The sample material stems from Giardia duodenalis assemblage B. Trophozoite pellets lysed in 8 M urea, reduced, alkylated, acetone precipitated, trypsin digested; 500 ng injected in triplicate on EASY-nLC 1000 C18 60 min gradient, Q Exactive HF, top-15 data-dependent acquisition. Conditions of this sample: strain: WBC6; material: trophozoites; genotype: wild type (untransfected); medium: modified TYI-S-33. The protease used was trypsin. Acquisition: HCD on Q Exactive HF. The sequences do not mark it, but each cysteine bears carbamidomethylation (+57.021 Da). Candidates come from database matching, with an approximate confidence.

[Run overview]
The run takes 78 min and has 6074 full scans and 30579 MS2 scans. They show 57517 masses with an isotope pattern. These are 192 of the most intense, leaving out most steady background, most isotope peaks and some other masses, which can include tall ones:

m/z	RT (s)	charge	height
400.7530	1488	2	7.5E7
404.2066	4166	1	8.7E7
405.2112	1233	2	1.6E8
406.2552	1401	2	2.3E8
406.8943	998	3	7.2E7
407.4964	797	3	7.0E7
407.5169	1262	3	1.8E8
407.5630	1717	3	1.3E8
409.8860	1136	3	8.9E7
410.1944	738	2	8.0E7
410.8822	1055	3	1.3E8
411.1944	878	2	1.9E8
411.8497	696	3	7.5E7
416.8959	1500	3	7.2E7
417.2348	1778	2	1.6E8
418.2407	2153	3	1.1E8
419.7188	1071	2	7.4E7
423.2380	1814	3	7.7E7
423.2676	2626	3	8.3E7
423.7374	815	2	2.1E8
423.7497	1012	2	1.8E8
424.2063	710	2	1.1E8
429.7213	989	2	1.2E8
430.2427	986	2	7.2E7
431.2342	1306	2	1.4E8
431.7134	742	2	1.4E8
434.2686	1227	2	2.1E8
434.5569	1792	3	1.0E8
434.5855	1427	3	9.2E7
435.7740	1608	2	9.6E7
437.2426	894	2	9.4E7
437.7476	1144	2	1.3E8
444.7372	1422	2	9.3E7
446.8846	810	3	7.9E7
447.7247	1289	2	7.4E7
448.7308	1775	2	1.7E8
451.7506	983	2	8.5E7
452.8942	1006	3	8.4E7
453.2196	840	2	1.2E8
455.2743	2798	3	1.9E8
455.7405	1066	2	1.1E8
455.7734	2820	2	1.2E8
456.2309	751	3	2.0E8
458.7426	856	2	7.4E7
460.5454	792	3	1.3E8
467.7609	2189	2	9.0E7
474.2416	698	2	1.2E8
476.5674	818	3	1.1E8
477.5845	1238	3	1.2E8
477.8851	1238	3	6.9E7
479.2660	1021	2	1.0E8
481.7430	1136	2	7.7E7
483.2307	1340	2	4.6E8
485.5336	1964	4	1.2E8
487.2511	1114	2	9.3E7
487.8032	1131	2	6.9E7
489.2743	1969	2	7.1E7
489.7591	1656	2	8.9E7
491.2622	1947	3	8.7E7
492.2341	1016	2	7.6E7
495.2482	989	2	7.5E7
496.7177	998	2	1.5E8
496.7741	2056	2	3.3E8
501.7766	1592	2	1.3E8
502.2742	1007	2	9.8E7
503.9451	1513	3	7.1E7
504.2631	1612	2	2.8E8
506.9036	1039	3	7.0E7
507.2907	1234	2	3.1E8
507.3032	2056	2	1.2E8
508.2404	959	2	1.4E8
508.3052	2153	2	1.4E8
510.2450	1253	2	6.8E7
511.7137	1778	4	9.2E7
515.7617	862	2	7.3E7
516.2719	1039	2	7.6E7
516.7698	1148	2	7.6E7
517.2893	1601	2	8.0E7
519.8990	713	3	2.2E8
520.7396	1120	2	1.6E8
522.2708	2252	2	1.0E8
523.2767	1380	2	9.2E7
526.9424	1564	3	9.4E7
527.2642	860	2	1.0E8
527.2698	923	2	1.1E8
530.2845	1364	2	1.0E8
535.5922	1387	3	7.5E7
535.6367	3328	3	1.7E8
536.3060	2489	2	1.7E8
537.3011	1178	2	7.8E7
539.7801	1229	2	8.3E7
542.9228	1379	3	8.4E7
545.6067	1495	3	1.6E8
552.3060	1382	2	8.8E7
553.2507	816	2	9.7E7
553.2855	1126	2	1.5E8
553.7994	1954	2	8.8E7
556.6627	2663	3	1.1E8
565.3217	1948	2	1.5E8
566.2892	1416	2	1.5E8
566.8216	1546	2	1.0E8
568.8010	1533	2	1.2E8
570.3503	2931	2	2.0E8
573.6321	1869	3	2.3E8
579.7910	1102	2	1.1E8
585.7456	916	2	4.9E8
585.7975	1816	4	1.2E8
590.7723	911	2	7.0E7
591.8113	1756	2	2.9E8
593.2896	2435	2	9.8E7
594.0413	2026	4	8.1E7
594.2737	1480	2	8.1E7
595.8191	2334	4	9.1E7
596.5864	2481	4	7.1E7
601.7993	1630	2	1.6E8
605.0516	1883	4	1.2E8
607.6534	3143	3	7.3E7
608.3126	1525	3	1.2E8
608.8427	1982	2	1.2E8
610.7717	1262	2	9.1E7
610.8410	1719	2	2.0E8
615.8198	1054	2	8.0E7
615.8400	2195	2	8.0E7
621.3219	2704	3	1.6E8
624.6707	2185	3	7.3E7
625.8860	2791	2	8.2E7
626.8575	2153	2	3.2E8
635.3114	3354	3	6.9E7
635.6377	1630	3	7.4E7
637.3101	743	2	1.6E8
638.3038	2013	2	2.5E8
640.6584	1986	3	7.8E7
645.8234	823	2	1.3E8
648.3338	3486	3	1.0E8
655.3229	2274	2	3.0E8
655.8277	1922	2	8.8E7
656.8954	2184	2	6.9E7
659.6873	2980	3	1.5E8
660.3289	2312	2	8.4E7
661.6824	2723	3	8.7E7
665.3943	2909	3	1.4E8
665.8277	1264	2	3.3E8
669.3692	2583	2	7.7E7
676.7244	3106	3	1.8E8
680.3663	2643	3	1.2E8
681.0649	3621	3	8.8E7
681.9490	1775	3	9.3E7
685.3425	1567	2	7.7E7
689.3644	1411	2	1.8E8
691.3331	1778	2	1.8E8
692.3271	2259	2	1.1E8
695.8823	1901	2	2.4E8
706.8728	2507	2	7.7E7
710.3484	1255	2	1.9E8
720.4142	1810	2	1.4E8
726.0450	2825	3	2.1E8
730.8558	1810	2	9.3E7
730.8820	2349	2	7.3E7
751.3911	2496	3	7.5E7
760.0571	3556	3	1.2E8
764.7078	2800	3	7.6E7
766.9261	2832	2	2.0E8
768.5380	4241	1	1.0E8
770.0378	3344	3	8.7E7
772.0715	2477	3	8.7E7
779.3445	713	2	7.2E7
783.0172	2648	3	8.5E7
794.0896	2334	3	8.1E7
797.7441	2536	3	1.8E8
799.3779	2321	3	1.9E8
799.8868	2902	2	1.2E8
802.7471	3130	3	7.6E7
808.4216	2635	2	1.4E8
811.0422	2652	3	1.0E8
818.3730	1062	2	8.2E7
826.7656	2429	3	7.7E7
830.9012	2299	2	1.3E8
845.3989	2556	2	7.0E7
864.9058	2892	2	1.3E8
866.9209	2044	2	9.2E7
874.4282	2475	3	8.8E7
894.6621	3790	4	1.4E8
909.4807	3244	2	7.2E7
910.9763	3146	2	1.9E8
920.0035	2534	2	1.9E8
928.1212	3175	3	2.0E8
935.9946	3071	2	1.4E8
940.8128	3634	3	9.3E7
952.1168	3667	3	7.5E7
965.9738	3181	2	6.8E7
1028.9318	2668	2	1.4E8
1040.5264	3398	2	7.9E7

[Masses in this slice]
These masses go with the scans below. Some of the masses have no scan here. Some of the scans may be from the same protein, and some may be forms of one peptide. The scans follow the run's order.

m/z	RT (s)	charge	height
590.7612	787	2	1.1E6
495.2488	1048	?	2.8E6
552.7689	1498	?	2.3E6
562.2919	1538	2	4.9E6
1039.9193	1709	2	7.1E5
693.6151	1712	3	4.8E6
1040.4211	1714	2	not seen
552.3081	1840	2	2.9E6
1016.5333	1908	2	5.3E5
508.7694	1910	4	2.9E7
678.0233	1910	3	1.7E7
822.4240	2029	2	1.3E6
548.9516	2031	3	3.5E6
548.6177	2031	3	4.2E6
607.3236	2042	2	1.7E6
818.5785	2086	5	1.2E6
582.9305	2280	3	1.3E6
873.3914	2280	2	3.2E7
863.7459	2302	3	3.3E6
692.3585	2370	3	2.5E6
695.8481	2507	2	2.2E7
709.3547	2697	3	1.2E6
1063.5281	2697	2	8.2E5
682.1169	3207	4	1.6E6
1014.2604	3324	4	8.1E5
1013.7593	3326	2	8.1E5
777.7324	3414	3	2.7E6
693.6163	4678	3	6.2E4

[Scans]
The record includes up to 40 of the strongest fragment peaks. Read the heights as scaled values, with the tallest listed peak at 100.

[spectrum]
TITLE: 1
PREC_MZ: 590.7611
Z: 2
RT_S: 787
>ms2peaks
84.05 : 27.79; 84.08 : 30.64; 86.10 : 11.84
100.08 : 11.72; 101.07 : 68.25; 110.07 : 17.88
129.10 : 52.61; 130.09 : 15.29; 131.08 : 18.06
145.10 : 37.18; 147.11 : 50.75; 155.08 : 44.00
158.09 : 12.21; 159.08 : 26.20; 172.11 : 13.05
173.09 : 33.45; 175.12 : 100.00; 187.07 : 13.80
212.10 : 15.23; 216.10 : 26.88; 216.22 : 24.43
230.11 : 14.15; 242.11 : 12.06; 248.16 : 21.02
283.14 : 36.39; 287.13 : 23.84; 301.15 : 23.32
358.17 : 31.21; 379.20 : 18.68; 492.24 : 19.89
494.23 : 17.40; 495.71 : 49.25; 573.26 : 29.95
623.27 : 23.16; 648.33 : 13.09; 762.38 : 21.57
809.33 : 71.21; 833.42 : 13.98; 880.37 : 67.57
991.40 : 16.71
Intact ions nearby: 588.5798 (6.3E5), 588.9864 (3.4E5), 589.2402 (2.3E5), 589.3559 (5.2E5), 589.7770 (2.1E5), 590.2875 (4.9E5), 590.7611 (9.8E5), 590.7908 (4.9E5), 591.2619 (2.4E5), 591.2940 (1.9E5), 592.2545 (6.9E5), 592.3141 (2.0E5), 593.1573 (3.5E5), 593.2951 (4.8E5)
Annotated peaks: y1 +K at 147.11; y2 +T at 248.16; y3 +M at 379.20; y4 +D at 494.23; y5 +E at 623.27; y7 +GE at 809.33; y8 +A at 880.37; b2 +AT at 173.09; b3 +Q at 301.15; y1-H2O at 129.10; y1-NH3 at 130.09; y9-NH3 at 991.40; y9-H2O^2+ at 495.71; b2-H2O at 155.08; b3-H2O at 283.14; a2 at 145.10; internal-GE at 187.07; internal-TQ-H2O at 212.10; internal-TQ at 230.11; internal-TQAG at 358.17; imm E-H2O at 84.05; imm K-NH3 at 84.08; imm Q at 101.07
Best candidate: ATQAGEEDMTK
Assignment confidence: almost certain, 99%
Could also be: none
Apparently also in the isolation window: SATSANGVTTDR/2 at m/z 590.28, with b2 at 159.08; y1 at 175.12; y4 at 492.24; y6 at 648.33; y7 at 762.38; y8 at 833.42

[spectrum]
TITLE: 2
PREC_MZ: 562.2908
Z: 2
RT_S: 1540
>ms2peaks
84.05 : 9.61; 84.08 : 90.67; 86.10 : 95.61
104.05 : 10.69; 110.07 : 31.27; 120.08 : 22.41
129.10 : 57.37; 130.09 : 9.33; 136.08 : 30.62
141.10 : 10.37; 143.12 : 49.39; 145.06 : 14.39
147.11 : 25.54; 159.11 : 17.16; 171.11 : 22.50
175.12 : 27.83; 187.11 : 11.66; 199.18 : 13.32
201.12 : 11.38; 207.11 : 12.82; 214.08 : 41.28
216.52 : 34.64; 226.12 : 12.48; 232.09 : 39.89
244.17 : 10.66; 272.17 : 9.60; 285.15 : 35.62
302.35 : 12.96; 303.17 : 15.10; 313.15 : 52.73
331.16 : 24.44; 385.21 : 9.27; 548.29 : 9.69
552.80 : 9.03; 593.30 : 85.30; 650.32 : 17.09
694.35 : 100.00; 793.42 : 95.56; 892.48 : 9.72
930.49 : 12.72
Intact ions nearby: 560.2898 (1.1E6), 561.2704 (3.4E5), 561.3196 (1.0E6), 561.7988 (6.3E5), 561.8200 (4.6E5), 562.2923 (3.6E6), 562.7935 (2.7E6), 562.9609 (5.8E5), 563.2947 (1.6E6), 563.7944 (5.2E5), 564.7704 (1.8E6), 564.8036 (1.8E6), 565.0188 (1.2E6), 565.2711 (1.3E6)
Annotated peaks: y1 +R at 175.12; y5 at 593.30; y6 +T at 694.35; y7 +V at 793.42; b2 +SG at 145.06; b3 +S at 232.09; b4 +V at 331.16; b3-H2O at 214.08; b4-H2O at 313.15; a4 at 303.17; internal-SV-CO at 159.11; internal-SV at 187.11; internal-VT at 201.12; imm F at 120.08
Best candidate: SGSVVTPSFSR
Assignment confidence: almost certain, 99%
Could also be: none

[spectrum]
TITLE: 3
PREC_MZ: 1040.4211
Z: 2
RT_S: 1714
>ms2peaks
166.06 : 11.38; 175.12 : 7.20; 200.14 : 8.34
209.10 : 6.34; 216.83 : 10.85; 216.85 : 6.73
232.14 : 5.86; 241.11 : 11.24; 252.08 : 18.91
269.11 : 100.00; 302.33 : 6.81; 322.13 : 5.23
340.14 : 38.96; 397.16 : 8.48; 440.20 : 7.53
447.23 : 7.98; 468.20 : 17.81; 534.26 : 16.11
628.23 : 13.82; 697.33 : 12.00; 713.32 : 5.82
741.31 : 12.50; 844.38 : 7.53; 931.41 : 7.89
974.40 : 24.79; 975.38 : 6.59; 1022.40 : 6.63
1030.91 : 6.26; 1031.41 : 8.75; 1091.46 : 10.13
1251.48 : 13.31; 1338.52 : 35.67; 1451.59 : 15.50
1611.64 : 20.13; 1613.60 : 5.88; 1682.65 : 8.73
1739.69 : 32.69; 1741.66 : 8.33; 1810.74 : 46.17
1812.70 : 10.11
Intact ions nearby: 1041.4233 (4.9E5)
Annotated peaks: y1 +R at 175.12; y2 +G at 232.14; y4 +SQ at 447.23; y5 +S at 534.26; y6 +Y at 697.33; y7 +F at 844.38; y8 +S at 931.41; y9 +C at 1091.46; y10 +C at 1251.48; y11 +S at 1338.52; y12 +L at 1451.59; y13 +C at 1611.64; y14 +A at 1682.65; y15 +G at 1739.69; y16 +A at 1810.74; y17^2+ +H at 974.40; b2 +MH at 269.11; b3 +A at 340.14; b4 +G at 397.16; b5 +A at 468.20; b6 +C at 628.23; b7 +L at 741.31; b3-H2O at 322.13; a2 at 241.11; a5 at 440.20; a7 at 713.32; precursor-H2O^2+ at 1030.91; precursor-NH3^2+ at 1031.41; internal-HA at 209.10
Best candidate: MHAGACLSCCSFYSSQGR with an M+1 precursor
Assignment confidence: almost certain, 99%
Could also be: none

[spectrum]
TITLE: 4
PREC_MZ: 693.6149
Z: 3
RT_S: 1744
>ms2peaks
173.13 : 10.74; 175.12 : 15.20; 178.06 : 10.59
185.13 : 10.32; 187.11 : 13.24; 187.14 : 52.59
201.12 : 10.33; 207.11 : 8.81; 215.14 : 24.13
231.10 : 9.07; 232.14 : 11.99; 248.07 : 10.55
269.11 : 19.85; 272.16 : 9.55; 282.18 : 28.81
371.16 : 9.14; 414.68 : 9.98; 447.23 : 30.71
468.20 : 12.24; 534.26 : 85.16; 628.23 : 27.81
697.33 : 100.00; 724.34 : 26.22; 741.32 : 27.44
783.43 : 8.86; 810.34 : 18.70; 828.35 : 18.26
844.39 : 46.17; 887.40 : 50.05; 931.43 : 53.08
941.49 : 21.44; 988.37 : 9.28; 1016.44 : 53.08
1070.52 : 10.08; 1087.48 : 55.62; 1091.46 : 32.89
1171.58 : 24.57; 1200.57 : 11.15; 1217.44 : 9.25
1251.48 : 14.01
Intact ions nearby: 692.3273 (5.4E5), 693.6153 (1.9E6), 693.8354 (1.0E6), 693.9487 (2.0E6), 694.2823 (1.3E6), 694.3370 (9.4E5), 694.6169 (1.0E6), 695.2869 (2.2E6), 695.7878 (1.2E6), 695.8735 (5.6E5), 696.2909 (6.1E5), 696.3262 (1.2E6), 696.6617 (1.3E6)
Annotated peaks: y1 +R at 175.12; y2 +G at 232.14; y4 +SQ at 447.23; y5 +S at 534.26; y6 +Y at 697.33; y7 +F at 844.39; y8 +S at 931.43; y9 +C at 1091.46; y10 +C at 1251.48; b2 +MH at 269.11; b5 +AGA at 468.20; b6 +C at 628.23; b7 +L at 741.32; b7^2+ at 371.16; b8 +S at 828.35; b8^2+ at 414.68; b9 +C at 988.37; b8-H2O at 810.34; b11-H2O at 1217.44; internal-LS-CO at 173.13; internal-LS at 201.12; internal-SC at 248.07
Best candidate: MHAGACLSCCSFYSSQGR
Assignment confidence: almost certain, 99%
Could also be: none

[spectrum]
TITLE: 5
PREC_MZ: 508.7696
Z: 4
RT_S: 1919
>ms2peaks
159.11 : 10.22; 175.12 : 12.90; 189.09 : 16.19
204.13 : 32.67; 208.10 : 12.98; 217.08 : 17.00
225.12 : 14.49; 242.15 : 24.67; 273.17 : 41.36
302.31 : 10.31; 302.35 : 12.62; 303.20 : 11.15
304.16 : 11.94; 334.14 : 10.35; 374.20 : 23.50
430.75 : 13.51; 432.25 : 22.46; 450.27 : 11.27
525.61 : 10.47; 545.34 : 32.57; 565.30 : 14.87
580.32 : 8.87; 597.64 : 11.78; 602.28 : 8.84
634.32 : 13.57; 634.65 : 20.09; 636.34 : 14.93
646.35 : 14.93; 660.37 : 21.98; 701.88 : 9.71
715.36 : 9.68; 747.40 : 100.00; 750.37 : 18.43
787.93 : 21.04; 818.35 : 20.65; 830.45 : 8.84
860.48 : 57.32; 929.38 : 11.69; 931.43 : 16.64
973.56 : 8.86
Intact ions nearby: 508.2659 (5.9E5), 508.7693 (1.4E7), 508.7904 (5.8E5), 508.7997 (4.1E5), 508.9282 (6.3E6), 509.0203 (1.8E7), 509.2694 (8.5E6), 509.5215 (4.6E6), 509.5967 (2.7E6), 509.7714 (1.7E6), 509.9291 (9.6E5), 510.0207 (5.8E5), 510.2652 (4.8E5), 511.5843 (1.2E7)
Annotated peaks: y1 +R at 175.12; y2 +E at 304.16; y3 +K at 432.25; y4 +L at 545.34; y4^2+ at 273.17; y5 +D at 660.37; y6 +S at 747.40; y6^2+ at 374.20; y7 +I at 860.48; y7^2+ at 430.75; y8 +I at 973.56; y10^2+ +DA at 580.32; y12^2+ +DK at 701.88; y14^2+ +TA at 787.93; y14^3+ at 525.61; y16^3+ +SE at 597.64; b2 +LQ at 242.15; b2-NH3 at 225.12; b12-H2O^2+ at 634.32; internal-SE-CO at 189.09; internal-SE at 217.08
Best candidate: LQSETADKDAIISDLKER
Assignment confidence: almost certain, 99%
Could also be: none

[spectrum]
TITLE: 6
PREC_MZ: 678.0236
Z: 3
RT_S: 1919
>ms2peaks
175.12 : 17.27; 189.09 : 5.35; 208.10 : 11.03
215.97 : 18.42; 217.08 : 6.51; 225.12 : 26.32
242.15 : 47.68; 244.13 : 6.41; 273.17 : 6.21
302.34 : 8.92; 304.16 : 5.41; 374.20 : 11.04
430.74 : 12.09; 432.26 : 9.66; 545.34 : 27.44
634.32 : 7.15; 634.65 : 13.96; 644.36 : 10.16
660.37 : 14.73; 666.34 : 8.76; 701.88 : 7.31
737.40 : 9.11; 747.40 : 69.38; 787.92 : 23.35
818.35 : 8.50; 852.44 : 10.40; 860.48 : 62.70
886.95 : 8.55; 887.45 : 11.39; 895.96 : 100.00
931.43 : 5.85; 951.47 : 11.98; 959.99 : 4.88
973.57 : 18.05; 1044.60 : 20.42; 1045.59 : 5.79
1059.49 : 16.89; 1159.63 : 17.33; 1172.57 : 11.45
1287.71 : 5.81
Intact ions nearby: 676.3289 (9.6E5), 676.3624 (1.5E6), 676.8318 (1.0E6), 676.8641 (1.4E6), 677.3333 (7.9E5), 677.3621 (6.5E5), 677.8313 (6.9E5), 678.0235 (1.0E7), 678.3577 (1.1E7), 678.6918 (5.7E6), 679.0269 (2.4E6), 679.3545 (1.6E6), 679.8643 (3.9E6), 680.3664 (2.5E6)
Same neutral mass as scan 5, in a different charge state and at about the same time. Recurring here: scan 5's y5, y6, y6^2+, y7, y7^2+, y8, y12^2+ and y14^2+.
Annotated peaks: y1 +R at 175.12; y2 +E at 304.16; y3 +K at 432.26; y4 +L at 545.34; y4^2+ at 273.17; y5 +D at 660.37; y6 +S at 747.40; y6^2+ at 374.20; y7 +I at 860.48; y7^2+ at 430.74; y8 +I at 973.57; y9 +A at 1044.60; y10 +D at 1159.63; y11 +K at 1287.71; y11^2+ at 644.36; y12^2+ +D at 701.88; y13^2+ +A at 737.40; y14^2+ +T at 787.92; y15^2+ +E at 852.44; y16^2+ +S at 895.96; y17^2+ +Q at 959.99; b2 +LQ at 242.15; b10 at 1059.49; b11 +I at 1172.57; y16-H2O^2+ at 886.95; y16-NH3^2+ at 887.45; y17-NH3^2+ at 951.47; b2-NH3 at 225.12; b12-H2O^2+ at 634.32; internal-SE-CO at 189.09; internal-SE at 217.08; internal-DK at 244.13
Best candidate: LQSETADKDAIISDLKER
Assignment confidence: almost certain, 99%
Could also be: none

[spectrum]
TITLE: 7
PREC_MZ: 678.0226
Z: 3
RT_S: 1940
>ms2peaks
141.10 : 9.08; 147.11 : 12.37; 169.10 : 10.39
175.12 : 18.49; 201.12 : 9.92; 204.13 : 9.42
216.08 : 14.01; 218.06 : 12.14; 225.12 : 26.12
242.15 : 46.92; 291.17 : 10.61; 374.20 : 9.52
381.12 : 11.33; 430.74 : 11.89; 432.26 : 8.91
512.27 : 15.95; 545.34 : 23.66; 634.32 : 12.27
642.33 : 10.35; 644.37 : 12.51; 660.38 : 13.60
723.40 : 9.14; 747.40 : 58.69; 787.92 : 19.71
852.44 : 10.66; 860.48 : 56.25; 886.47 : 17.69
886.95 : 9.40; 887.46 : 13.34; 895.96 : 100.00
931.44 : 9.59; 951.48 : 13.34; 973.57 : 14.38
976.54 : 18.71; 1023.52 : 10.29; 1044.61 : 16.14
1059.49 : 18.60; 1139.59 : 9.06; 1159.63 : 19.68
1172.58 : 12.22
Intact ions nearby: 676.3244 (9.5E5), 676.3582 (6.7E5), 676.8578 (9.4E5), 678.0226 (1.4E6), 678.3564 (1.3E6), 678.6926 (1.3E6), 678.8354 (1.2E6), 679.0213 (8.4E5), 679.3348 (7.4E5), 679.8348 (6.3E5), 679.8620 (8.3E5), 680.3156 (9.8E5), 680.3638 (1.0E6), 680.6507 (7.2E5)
The same precursor as scan 6 and at about the same time. Shared peaks include that scan's y7^2+, y8, y9, y10, y11^2+, y14^2+, y15^2+ and y16^2+.
Annotated peaks: y1 +R at 175.12; y3 +KE at 432.26; y4 +L at 545.34; y6 +SD at 747.40; y6^2+ at 374.20; y7 +I at 860.48; y7^2+ at 430.74; y8 +I at 973.57; y9 +A at 1044.61; y10 +D at 1159.63; y11^2+ +K at 644.37; y14^2+ +TAD at 787.92; y15^2+ +E at 852.44; y16^2+ +S at 895.96; b2 +LQ at 242.15; b10 at 1059.49; b11 +I at 1172.58; y16-H2O^2+ at 886.95; y17-NH3^2+ at 951.48; b2-NH3 at 225.12; internal-IS at 201.12; y16-H2O^2+ M+1 at 887.46
Best candidate: LQSETADKDAIISDLKER
Assignment confidence: almost certain, 99%
Could also be: none

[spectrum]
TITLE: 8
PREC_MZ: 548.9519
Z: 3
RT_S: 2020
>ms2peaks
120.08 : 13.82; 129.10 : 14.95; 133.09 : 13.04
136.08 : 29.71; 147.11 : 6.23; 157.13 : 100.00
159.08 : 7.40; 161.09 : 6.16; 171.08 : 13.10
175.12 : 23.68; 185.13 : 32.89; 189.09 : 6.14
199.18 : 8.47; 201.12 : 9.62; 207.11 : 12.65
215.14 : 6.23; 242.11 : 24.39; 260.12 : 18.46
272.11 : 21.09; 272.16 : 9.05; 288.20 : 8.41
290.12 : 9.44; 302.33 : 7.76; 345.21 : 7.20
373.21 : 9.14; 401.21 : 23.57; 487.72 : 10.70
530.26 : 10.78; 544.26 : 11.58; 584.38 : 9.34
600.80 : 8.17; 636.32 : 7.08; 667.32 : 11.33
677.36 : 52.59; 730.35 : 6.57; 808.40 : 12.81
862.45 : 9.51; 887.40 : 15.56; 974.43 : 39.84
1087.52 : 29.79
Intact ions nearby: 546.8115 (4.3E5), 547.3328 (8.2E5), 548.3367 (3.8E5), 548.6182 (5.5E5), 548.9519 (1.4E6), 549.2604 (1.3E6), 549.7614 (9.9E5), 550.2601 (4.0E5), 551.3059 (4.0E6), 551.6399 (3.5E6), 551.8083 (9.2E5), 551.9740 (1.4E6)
Annotated peaks: y1 +R at 175.12; y3 +PE at 401.21; y4 +E at 530.26; y5 +H at 667.32; y7 +GY at 887.40; y8 +S at 974.43; y8^2+ at 487.72; y9 +L at 1087.52; y9^2+ at 544.26; y10^2+ +I at 600.80; y11^2+ +A at 636.32; b2 +AI at 185.13; b4 +TS at 373.21; a2 at 157.13; a4 at 345.21; internal-SA at 159.08; internal-TS-CO at 161.09; internal-TS-H2O at 171.08; internal-TS at 189.09; internal-LS at 201.12; internal-IT at 215.14; internal-TSA-H2O at 242.11; internal-TSA at 260.12; internal-SAI at 272.16; imm Y at 136.08
Best candidate: AITSAILSGYHEPER with an M+1 precursor
Assignment confidence: almost certain, 99%
Could also be: none

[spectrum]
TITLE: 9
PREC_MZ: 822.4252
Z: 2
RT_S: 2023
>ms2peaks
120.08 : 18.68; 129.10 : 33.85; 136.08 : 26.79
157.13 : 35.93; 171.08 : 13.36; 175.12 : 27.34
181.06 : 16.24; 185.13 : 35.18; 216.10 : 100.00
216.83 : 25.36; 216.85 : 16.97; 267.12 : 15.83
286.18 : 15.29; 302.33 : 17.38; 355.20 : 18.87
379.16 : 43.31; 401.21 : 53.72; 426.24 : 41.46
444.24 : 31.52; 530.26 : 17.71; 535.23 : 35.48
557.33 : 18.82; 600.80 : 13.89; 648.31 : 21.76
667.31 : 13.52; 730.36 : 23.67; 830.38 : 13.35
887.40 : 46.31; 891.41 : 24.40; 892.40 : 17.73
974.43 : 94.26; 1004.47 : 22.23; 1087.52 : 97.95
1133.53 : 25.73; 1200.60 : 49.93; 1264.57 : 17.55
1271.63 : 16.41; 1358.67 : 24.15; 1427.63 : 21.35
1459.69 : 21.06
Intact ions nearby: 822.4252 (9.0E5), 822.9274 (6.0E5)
Annotated peaks: y1 +R at 175.12; y3 +PE at 401.21; y4 +E at 530.26; y5 +H at 667.31; y6 +Y at 830.38; y7 +G at 887.40; y8 +S at 974.43; y9 +L at 1087.52; y10 +I at 1200.60; y10^2+ at 600.80; y11 +A at 1271.63; y12 +S at 1358.67; y13^2+ +T at 730.36; b2 +AI at 185.13; b3 +T at 286.18; b5 +SA at 444.24; b6 +I at 557.33; b4-H2O at 355.20; b5-H2O at 426.24; a2 at 157.13; imm Y at 136.08
Best candidate: AITSAILSGYHEPER
Assignment confidence: almost certain, 99%
Could also be: none
Apparently also in the isolation window: SQYMELNELGCNGK/2 at m/z 821.86, with b2 at 216.10; b3 at 379.16; y5 at 535.23; y6 at 648.31; y11 at 1264.57; y12 at 1427.63

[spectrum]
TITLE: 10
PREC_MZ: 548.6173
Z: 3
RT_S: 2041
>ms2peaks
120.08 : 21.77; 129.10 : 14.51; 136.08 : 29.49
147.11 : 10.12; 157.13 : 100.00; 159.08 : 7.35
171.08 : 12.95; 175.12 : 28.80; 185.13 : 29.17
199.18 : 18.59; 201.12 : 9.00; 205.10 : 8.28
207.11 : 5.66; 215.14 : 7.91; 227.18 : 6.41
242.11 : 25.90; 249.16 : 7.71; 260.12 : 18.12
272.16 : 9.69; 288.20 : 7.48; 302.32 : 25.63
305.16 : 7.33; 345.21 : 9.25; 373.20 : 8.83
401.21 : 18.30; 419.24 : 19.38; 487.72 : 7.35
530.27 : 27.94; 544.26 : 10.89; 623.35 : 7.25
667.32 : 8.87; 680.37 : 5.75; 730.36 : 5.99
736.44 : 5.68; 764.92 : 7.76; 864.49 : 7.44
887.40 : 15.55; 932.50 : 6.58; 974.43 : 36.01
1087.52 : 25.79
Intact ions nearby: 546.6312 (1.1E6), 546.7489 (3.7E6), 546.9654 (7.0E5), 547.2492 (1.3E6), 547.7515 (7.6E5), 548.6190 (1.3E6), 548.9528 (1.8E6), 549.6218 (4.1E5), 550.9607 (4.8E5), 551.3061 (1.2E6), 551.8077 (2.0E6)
Same neutral mass as scan 9, in a different charge state and at about the same time. Recurring here: that scan's b2, y1, y3, y5, y7, y8, y9 and y13^2+.
Annotated peaks: y1 +R at 175.12; y3 +PE at 401.21; y5 +HE at 667.32; y7 +GY at 887.40; y8 +S at 974.43; y8^2+ at 487.72; y9 +L at 1087.52; y9^2+ at 544.26; y13^2+ at 730.36; b2 +AI at 185.13; b4 +TS at 373.20; a2 at 157.13; a4 at 345.21; internal-SA at 159.08; internal-IL-CO at 199.18; internal-LS at 201.12; internal-IT at 215.14; internal-IL at 227.18; internal-TSA-H2O at 242.11; internal-TSA at 260.12; internal-SAI at 272.16; imm Y at 136.08
Best candidate: AITSAILSGYHEPER
Assignment confidence: almost certain, 99%
Could also be: none

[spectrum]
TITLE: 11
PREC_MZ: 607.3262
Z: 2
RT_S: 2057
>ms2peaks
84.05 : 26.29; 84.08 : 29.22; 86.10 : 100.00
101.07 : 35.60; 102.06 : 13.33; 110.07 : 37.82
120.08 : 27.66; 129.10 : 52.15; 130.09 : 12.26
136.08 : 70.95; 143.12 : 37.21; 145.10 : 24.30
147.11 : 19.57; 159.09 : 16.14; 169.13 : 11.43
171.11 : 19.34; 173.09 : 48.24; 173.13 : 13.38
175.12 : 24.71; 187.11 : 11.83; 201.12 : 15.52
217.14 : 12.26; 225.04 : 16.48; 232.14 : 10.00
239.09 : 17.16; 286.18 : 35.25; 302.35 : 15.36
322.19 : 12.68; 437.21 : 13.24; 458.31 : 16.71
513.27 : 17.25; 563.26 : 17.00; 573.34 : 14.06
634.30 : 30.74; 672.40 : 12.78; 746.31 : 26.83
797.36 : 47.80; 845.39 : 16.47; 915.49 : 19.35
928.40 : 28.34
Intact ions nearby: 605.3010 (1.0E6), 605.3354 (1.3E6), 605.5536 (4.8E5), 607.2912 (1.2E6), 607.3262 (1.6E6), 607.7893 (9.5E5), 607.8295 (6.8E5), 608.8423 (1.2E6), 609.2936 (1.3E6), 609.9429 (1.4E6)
Annotated peaks: y1 +R at 175.12; y4 +GLL at 458.31; y5 +D at 573.34; y6 +V at 672.40; y8 +DQ at 915.49; b2 +AV at 171.11; y9-H2O^2+ at 513.27; a2 at 143.12; imm Q-NH3 at 84.05; imm L/I at 86.10; imm Q at 101.07
Best candidate: AVQDQVDGLLR
Assignment confidence: highly likely, 90%
Could also be: none
Apparently also in the isolation window: TALMYAAEMGR/2 at m/z 607.29, with b2 at 173.09; y2 at 232.14; b3 at 286.18; y5 at 563.26; y6 at 634.30; y7 at 797.36; y8 at 928.40

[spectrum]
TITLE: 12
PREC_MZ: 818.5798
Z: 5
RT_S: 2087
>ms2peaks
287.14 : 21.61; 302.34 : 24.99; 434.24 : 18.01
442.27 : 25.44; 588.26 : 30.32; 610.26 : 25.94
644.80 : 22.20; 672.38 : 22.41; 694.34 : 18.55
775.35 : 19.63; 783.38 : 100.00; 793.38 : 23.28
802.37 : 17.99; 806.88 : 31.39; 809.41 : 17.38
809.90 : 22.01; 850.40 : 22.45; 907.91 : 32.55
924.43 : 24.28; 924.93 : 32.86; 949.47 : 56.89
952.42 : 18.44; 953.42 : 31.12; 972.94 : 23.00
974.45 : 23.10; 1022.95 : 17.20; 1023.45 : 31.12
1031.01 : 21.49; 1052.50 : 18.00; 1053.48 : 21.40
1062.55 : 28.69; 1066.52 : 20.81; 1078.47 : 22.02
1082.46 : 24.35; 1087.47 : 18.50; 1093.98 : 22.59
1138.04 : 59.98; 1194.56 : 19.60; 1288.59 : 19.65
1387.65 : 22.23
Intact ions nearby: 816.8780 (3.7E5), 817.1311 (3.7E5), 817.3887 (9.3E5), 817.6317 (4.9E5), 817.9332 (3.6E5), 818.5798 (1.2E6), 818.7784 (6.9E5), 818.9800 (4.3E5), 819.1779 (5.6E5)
Annotated peaks: nothing assigned
Best candidate: unknown

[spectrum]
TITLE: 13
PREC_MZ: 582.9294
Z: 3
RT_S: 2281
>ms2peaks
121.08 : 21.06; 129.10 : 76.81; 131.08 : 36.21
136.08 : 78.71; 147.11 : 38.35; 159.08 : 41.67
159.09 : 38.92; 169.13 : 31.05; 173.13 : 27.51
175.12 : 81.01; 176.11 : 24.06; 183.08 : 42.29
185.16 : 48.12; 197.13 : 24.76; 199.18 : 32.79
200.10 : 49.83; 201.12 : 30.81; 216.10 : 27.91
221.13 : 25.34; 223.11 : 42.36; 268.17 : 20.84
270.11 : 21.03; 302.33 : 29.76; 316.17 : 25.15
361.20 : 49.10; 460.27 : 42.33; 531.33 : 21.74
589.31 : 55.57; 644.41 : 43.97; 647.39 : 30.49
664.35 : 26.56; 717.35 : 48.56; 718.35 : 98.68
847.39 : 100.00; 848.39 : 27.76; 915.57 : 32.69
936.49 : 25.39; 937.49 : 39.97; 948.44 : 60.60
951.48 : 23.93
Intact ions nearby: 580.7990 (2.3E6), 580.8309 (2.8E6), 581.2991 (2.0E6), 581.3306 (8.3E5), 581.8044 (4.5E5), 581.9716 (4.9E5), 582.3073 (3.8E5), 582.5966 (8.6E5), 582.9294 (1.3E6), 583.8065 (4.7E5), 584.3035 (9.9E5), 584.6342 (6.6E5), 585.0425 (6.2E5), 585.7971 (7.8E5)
Annotated peaks: y1 +R at 175.12; y2 +W at 361.20; y3 +V at 460.27; y4 +E at 589.31; y5 +E at 718.35; y6 +E at 847.39; y7 +T at 948.44; b2 +AQ at 200.10; b2-NH3 at 183.08; b3-NH3 at 270.11; internal-QS at 216.10; imm Y at 136.08; imm W at 159.09
Best candidate: AQSYSNFTEEEVWR with an M+1 precursor
Assignment confidence: highly likely, 95%
Could also be: none

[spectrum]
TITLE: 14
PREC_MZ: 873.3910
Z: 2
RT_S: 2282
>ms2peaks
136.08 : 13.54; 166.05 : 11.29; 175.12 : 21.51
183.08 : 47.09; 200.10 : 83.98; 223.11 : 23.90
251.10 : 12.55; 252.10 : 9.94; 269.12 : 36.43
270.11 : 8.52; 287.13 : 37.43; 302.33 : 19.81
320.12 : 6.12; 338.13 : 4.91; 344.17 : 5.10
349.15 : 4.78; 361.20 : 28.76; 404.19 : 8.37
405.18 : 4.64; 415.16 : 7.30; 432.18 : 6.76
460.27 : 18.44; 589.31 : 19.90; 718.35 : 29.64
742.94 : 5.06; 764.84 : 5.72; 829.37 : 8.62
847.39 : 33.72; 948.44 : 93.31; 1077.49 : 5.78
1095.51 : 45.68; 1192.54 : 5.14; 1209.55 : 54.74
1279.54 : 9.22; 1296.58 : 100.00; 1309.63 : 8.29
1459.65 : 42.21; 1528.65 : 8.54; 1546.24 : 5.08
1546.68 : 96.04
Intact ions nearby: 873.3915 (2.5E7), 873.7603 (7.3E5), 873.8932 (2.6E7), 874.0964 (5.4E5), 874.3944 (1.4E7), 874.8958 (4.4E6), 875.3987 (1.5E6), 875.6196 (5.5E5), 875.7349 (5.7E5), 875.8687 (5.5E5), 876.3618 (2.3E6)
Annotated peaks: y1 +R at 175.12; y2 +W at 361.20; y3 +V at 460.27; y4 +E at 589.31; y5 +E at 718.35; y6 +E at 847.39; y7 +T at 948.44; y8 +F at 1095.51; y9 +N at 1209.55; y10 +S at 1296.58; y11 +Y at 1459.65; y12 +S at 1546.68; b2 +AQ at 200.10; b3 +S at 287.13; y2-NH3 at 344.17; y8-H2O at 1077.49; y12-H2O^2+ at 764.84; b2-NH3 at 183.08; b3-H2O at 269.12; b3-NH3 at 270.11; b4-H2O at 432.18; internal-SY-CO at 223.11; internal-SY at 251.10; internal-SYS-H2O at 320.12; internal-SYS at 338.13; internal-SNF at 349.15; imm Y at 136.08
Best candidate: AQSYSNFTEEEVWR
Assignment confidence: almost certain, 99%
Could also be: none

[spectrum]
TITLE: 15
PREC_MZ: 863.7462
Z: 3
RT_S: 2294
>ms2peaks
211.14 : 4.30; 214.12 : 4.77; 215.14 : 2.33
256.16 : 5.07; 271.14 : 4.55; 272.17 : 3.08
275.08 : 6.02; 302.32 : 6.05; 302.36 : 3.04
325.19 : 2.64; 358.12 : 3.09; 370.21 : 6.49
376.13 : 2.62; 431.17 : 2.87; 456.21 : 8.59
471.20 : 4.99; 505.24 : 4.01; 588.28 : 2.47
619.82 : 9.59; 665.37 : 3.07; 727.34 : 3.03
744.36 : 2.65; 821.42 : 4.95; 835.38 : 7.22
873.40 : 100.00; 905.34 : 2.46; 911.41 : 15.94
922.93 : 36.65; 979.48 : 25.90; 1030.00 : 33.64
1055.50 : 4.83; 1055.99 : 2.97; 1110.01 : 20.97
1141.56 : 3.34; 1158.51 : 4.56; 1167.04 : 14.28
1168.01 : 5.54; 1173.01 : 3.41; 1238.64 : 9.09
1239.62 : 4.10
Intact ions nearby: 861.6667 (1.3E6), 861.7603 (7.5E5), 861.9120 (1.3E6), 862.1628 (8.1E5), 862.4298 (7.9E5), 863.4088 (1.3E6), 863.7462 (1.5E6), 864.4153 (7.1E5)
Annotated peaks: y7 at 911.41; y7^2+ at 456.21; y15^2+ at 873.40; y16^2+ +V at 922.93; y17^2+ +L at 979.48; y18^2+ +T at 1030.00; y19^2+ +C at 1110.01; y20^2+ +N at 1167.04; b3 +VGV at 256.16; b4 +N at 370.21; y20-NH3^2+ at 1158.51; b7-NH3 at 727.34; internal-VN at 214.12; internal-TL at 215.14; internal-GVN at 271.14; internal-NC at 275.08; internal-NCT-H2O at 358.12; internal-NCT at 376.13; internal-GVNC at 431.17
Best candidate: VGVNCTLVPYSVATTDGAECYRR with an M+1 precursor
Assignment confidence: highly likely, 90%
Could also be: none

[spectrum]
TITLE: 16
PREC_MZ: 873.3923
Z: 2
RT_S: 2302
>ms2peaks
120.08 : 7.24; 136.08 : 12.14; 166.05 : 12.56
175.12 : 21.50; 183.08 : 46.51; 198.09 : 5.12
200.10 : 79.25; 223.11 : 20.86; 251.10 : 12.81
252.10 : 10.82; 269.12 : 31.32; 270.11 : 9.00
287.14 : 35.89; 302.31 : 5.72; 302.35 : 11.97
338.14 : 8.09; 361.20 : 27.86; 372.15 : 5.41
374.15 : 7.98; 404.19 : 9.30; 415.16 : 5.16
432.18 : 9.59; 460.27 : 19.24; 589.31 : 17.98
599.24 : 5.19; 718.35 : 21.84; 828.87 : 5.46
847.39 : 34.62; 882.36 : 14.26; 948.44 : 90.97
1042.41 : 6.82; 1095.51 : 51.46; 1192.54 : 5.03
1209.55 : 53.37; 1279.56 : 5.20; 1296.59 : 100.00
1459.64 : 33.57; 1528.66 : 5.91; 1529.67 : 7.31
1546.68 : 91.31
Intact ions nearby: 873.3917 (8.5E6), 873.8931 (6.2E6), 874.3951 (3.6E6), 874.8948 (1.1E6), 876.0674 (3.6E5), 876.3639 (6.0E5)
Same precursor as scan 14 and at about the same time. Recurring here: scan 14's y5, y6, y7, y8, y9, y10, y11 and y12.
Annotated peaks: y1 +R at 175.12; y2 +W at 361.20; y3 +V at 460.27; y4 +E at 589.31; y5 +E at 718.35; y6 +E at 847.39; y7 +T at 948.44; y8 +F at 1095.51; y9 +N at 1209.55; y10 +S at 1296.59; y11 +Y at 1459.64; y12 +S at 1546.68; b2 +AQ at 200.10; b3 +S at 287.14; y9-NH3 at 1192.54; y10-NH3 at 1279.56; y12-H2O at 1528.66; y12-NH3 at 1529.67; y13-H2O^2+ at 828.87; b2-NH3 at 183.08; b3-H2O at 269.12; b3-NH3 at 270.11; b4-H2O at 432.18; b8-NH3 at 882.36; internal-SY-CO at 223.11; internal-SY at 251.10; internal-SYS at 338.14; imm F at 120.08; imm Y at 136.08
Best candidate: AQSYSNFTEEEVWR
Assignment confidence: almost certain, 99%
Could also be: none

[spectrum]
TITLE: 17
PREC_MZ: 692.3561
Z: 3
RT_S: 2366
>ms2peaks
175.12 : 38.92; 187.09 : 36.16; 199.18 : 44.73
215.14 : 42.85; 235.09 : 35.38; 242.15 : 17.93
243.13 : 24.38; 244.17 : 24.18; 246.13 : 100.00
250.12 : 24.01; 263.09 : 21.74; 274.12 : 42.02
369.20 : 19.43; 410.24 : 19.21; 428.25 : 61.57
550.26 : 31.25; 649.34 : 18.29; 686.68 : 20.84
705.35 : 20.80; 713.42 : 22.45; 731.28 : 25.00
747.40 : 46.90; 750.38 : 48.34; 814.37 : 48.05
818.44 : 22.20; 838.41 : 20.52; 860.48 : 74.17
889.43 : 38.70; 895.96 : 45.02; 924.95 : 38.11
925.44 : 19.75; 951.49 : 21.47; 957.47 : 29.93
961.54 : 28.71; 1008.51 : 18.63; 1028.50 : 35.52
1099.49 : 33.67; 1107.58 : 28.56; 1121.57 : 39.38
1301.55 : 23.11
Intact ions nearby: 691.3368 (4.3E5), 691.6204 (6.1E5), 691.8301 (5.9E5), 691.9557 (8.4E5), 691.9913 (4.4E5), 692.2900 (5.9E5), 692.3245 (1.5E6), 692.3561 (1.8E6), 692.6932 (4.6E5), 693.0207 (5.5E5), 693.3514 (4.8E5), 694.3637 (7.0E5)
Annotated peaks: y1 +R at 175.12; y6 at 747.40; y7 +I at 860.48; y16^2+ at 895.96; y17-NH3^2+ at 951.49; precursor-NH3^3+ at 686.68
Best candidate: (+43.01)-LQSETADKDAIISDLKER
Assignment confidence: less likely, 35%
Could also be: none

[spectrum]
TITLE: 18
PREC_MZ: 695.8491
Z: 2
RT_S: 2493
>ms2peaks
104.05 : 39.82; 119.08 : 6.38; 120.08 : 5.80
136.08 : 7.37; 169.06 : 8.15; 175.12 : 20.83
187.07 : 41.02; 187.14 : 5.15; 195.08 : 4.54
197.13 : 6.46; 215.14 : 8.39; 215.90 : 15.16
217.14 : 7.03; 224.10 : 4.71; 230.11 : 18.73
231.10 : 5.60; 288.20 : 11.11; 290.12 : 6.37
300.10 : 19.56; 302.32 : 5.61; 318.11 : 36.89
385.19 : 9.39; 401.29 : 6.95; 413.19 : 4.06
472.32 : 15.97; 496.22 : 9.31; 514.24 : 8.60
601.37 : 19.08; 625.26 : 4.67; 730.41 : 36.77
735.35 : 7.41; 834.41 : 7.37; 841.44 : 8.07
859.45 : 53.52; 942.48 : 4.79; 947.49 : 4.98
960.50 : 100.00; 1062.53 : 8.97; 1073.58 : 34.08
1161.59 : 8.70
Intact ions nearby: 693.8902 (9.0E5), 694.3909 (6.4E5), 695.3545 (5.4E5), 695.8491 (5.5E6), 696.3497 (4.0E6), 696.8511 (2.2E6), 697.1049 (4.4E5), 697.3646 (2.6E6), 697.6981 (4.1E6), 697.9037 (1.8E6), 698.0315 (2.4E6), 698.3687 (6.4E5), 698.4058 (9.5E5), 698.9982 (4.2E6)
Annotated peaks: y1 +R at 175.12; y2 +L at 288.20; y3 +L at 401.29; y4 +A at 472.32; y5 +E at 601.37; y6 +E at 730.41; y7 +E at 859.45; y8 +T at 960.50; y9 +L at 1073.58; b2 +EG at 187.07; b3 +M at 318.11; y7-H2O at 841.44; y8-H2O at 942.48; b2-H2O at 169.06; b3-H2O at 300.10; b4-H2O at 413.19; b5-H2O at 514.24; a3 at 290.12; internal-LT-CO at 187.14; internal-LT-H2O at 197.13; internal-LT at 215.14; internal-TE at 231.10; imm M at 104.05
Best candidate: EGMLTEEEALLR
Assignment confidence: almost certain, 99%
Could also be: none

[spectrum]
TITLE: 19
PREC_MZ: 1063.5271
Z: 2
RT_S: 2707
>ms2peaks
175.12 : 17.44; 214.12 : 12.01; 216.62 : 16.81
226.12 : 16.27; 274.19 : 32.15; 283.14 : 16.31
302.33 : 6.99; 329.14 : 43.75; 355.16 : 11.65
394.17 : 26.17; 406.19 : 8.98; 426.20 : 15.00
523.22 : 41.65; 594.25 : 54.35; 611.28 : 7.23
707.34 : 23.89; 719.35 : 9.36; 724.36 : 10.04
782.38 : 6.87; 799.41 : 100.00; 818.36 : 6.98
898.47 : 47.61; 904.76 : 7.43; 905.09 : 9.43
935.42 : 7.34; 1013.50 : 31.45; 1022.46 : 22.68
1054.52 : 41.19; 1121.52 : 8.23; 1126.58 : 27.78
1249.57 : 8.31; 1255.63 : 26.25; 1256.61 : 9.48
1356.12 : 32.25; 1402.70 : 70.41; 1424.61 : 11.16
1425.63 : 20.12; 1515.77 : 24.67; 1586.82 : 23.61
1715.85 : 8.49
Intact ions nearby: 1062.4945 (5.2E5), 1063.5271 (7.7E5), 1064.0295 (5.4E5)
Annotated peaks: y1 +R at 175.12; y2 +V at 274.19; y7 at 799.41; y8 +V at 898.47; y9 +D at 1013.50; y10 +L at 1126.58; y11 +E at 1255.63; y12 +F at 1402.70; y13 +I at 1515.77; y14 +A at 1586.82; y15 +E at 1715.85; b3 +QGP at 283.14; b6 +QEA at 611.28; b7 +I at 724.36; y7-NH3 at 782.38; b4-NH3 at 394.17; b5-NH3 at 523.22; b6-NH3 at 594.25; b7-NH3 at 707.34; precursor-H2O^2+ at 1054.52; internal-PQ at 226.12; internal-QEA at 329.14; internal-PQE at 355.16; internal-PQEA at 426.20
Best candidate: QGPQEAIFELDVPANQDVR
Assignment confidence: almost certain, 99%
Could also be: none

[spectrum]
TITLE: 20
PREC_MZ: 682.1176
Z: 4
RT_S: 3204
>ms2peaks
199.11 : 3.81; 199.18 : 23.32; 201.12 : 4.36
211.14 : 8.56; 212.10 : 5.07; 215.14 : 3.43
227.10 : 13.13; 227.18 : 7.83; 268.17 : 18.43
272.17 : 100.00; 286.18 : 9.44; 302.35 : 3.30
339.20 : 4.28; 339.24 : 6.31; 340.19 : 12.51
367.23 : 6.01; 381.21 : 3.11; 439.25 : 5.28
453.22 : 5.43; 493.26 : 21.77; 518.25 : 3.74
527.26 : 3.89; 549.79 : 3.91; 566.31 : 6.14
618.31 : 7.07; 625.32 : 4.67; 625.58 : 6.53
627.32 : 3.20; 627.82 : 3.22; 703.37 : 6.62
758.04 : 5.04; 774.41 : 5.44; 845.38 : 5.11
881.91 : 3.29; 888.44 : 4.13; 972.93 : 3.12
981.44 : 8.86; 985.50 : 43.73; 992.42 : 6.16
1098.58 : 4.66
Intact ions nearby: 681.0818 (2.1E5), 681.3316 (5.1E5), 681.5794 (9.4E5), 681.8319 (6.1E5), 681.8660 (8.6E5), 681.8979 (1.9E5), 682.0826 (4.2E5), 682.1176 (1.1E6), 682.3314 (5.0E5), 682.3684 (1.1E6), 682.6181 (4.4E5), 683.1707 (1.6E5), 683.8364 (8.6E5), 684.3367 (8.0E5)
Annotated peaks: y3 +FMR at 453.22; y4 +I at 566.31; y5 +H at 703.37; y6 +A at 774.41; y7 +N at 888.44; y8 +P at 985.50; y8^2+ at 493.26; y9 +L at 1098.58; y9^2+ at 549.79; y21^4+ at 625.32; b2 +LL at 227.18; a2 at 199.18; internal-PLQ at 339.20; y21^4+ M+1 at 625.58
Best candidate: LLPLQGQQHYTLSFLPNAHIFMR with an M+1 precursor
Assignment confidence: highly likely, 90%
Could also be: none

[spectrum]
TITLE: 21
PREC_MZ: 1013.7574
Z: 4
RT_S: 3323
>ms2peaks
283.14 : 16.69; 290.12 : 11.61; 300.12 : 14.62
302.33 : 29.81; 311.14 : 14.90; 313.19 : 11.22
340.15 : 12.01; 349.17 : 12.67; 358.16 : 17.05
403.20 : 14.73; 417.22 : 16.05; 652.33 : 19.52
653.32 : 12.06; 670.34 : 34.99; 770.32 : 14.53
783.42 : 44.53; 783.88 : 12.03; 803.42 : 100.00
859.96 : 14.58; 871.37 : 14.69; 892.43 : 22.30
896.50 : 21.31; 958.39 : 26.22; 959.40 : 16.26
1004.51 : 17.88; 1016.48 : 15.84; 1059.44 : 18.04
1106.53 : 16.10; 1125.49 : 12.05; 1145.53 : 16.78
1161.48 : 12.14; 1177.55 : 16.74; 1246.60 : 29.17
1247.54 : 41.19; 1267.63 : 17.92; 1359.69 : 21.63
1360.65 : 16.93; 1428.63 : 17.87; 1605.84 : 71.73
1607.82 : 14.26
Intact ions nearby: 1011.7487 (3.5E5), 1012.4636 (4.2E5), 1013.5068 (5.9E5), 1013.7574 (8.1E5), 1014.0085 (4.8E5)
Annotated peaks: y7^2+ at 417.22; y14 at 1605.84; y14^2+ at 803.42; y15^2+ +I at 859.96; y18^2+ +SMA at 1004.51; y23^2+ at 1267.63; b3 +EEV at 358.16; b6 +LQA at 670.34; b7 +I at 783.42; b8 +I at 896.50; b3-H2O at 340.15; b6-H2O at 652.33; b6-NH3 at 653.32; internal-SMA at 290.12; internal-PSD at 300.12; internal-LQA at 313.19; internal-SMAI at 403.20
Best candidate: EEVLQAIISN(+0.98)GFESPSDVQSMAIPPALEHKDVICQAK
Assignment confidence: about even, 60%
Could also be: EEVLQAIISNGFESPSDVQSMAIPPALEHKDVICQAK with an M+1 precursor [less likely, 30%]

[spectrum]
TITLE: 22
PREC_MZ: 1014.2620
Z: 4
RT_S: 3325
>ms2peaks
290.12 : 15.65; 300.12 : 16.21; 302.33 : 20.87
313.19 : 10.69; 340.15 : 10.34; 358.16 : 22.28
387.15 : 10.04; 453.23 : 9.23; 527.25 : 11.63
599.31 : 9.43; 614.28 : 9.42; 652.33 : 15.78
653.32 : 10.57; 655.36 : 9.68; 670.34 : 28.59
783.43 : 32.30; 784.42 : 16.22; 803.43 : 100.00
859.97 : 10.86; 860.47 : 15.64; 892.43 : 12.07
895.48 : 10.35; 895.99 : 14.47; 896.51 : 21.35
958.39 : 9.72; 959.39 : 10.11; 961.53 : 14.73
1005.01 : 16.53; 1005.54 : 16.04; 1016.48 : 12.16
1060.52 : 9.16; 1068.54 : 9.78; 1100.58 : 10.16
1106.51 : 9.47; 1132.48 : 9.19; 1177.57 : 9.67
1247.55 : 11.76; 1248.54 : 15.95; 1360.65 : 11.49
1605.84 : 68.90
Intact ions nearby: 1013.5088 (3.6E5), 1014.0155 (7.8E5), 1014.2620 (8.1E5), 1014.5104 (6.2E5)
Annotated peaks: y8 at 961.53; y14 at 1605.84; y14^2+ at 803.43; y15^2+ +I at 859.97; y16^2+ +A at 895.48; y19^2+ +QSM at 1068.54; b3 +EEV at 358.16; b5 +LQ at 599.31; b6 +A at 670.34; b7 +I at 783.43; b8 +I at 896.51; b3-H2O at 340.15; b4-H2O at 453.23; b6-H2O at 652.33; b6-NH3 at 653.32; internal-SMA at 290.12; internal-PSD at 300.12; internal-LQA at 313.19; internal-SPSD at 387.15; internal-PSDVQ at 527.25; internal-PSDVQS at 614.28; y15^2+ M+1 at 860.47
Best candidate: EEVLQAIISNGFESPSDVQSMAIPPALEHKDVICQAK with an M+3 precursor
Assignment confidence: more likely than not, 75%
Could also be: EEVLQAIISN(+0.98)GFESPSDVQSMAIPPALEHKDVICQAK with an M+2 precursor [less likely, 15%]

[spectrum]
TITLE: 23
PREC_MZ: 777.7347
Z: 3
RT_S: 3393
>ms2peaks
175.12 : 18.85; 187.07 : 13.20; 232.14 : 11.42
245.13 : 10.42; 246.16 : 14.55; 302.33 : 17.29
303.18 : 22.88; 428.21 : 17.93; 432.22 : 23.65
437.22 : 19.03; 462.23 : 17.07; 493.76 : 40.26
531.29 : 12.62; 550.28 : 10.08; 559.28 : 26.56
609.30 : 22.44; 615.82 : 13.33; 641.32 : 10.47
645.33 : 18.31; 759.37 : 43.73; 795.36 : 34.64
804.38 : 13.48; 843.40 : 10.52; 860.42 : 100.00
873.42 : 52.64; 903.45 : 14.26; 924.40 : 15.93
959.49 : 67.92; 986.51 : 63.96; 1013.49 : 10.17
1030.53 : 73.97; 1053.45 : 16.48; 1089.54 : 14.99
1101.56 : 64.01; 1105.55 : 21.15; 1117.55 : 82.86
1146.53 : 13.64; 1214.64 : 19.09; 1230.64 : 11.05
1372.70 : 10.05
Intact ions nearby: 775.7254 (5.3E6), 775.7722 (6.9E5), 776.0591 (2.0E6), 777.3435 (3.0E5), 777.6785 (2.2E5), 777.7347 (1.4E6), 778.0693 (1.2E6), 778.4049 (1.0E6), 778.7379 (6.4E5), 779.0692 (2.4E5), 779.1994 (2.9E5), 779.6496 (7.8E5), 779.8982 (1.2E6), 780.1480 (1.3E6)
Annotated peaks: y1 +R at 175.12; y2 +G at 232.14; y3 +A at 303.18; y4 +E at 432.22; y5 +V at 531.29; y6 +N at 645.33; y7 +N at 759.37; y8 +T at 860.42; y9 +V at 959.49; y10 +A at 1030.53; y11 +A at 1101.56; y12 +I at 1214.64; b8 at 873.42; b8^2+ at 437.22; b9 +L at 986.51; b9^2+ at 493.76; b10 +M at 1117.55; b10^2+ at 559.28; b11 +I at 1230.64; b11^2+ at 615.82; b13 +AA at 1372.70; y8-NH3 at 843.40; y10-NH3 at 1013.49; b8-H2O^2+ at 428.21; internal-LM at 245.13
Best candidate: QRLDGMTALMIAAVTNNVEAGR
Assignment confidence: almost certain, 99%
Could also be: none

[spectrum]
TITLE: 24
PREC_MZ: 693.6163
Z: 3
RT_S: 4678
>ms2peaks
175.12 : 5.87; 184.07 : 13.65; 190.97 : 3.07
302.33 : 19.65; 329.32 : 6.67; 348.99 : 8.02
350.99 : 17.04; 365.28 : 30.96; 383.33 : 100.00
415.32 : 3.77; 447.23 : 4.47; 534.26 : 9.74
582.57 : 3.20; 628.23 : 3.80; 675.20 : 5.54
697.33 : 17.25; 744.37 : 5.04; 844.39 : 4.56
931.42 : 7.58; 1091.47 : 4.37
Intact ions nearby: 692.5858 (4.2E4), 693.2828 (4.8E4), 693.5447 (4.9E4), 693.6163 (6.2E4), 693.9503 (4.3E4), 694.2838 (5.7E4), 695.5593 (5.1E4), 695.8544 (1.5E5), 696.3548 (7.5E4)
The same precursor as scan 4, but 49 min later. Recurring here: that scan's b6, y1, y4, y5, y6, y7, y8 and y9.
Annotated peaks: y1 +R at 175.12; y4 +SQG at 447.23; y5 +S at 534.26; y6 +Y at 697.33; y7 +F at 844.39; y8 +S at 931.42; y9 +C at 1091.47; b6 at 628.23
Best candidate: MHAGACLSCCSFYSSQGR
Assignment confidence: highly likely, 90%
Could also be: none

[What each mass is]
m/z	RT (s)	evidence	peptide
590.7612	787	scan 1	ATQAGEEDMTK
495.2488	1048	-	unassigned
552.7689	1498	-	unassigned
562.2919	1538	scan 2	SGSVVTPSFSR
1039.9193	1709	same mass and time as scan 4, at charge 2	MHAGACLSCCSFYSSQGR
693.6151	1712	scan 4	MHAGACLSCCSFYSSQGR
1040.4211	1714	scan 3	MHAGACLSCCSFYSSQGR with an M+1 precursor
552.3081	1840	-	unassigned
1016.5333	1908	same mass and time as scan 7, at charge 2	LQSETADKDAIISDLKER
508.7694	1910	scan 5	LQSETADKDAIISDLKER
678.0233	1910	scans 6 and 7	LQSETADKDAIISDLKER
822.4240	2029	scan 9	AITSAILSGYHEPER
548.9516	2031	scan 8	AITSAILSGYHEPER with an M+1 precursor
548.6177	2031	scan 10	AITSAILSGYHEPER
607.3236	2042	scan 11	AVQDQVDGLLR
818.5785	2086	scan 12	unassigned
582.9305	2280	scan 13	AQSYSNFTEEEVWR with an M+1 precursor
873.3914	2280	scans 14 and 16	AQSYSNFTEEEVWR
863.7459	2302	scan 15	VGVNCTLVPYSVATTDGAECYRR with an M+1 precursor
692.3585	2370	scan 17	(+43.01)-LQSETADKDAIISDLKER (only a guess)
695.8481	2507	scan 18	EGMLTEEEALLR
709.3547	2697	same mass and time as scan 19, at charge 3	QGPQEAIFELDVPANQDVR
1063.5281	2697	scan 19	QGPQEAIFELDVPANQDVR
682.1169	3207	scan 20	LLPLQGQQHYTLSFLPNAHIFMR with an M+1 precursor
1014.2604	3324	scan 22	EEVLQAIISNGFESPSDVQSMAIPPALEHKDVICQAK with an M+3 precursor (uncertain)
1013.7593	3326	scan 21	EEVLQAIISN(+0.98)GFESPSDVQSMAIPPALEHKDVICQAK (uncertain)
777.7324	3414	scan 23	QRLDGMTALMIAAVTNNVEAGR
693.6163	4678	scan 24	MHAGACLSCCSFYSSQGR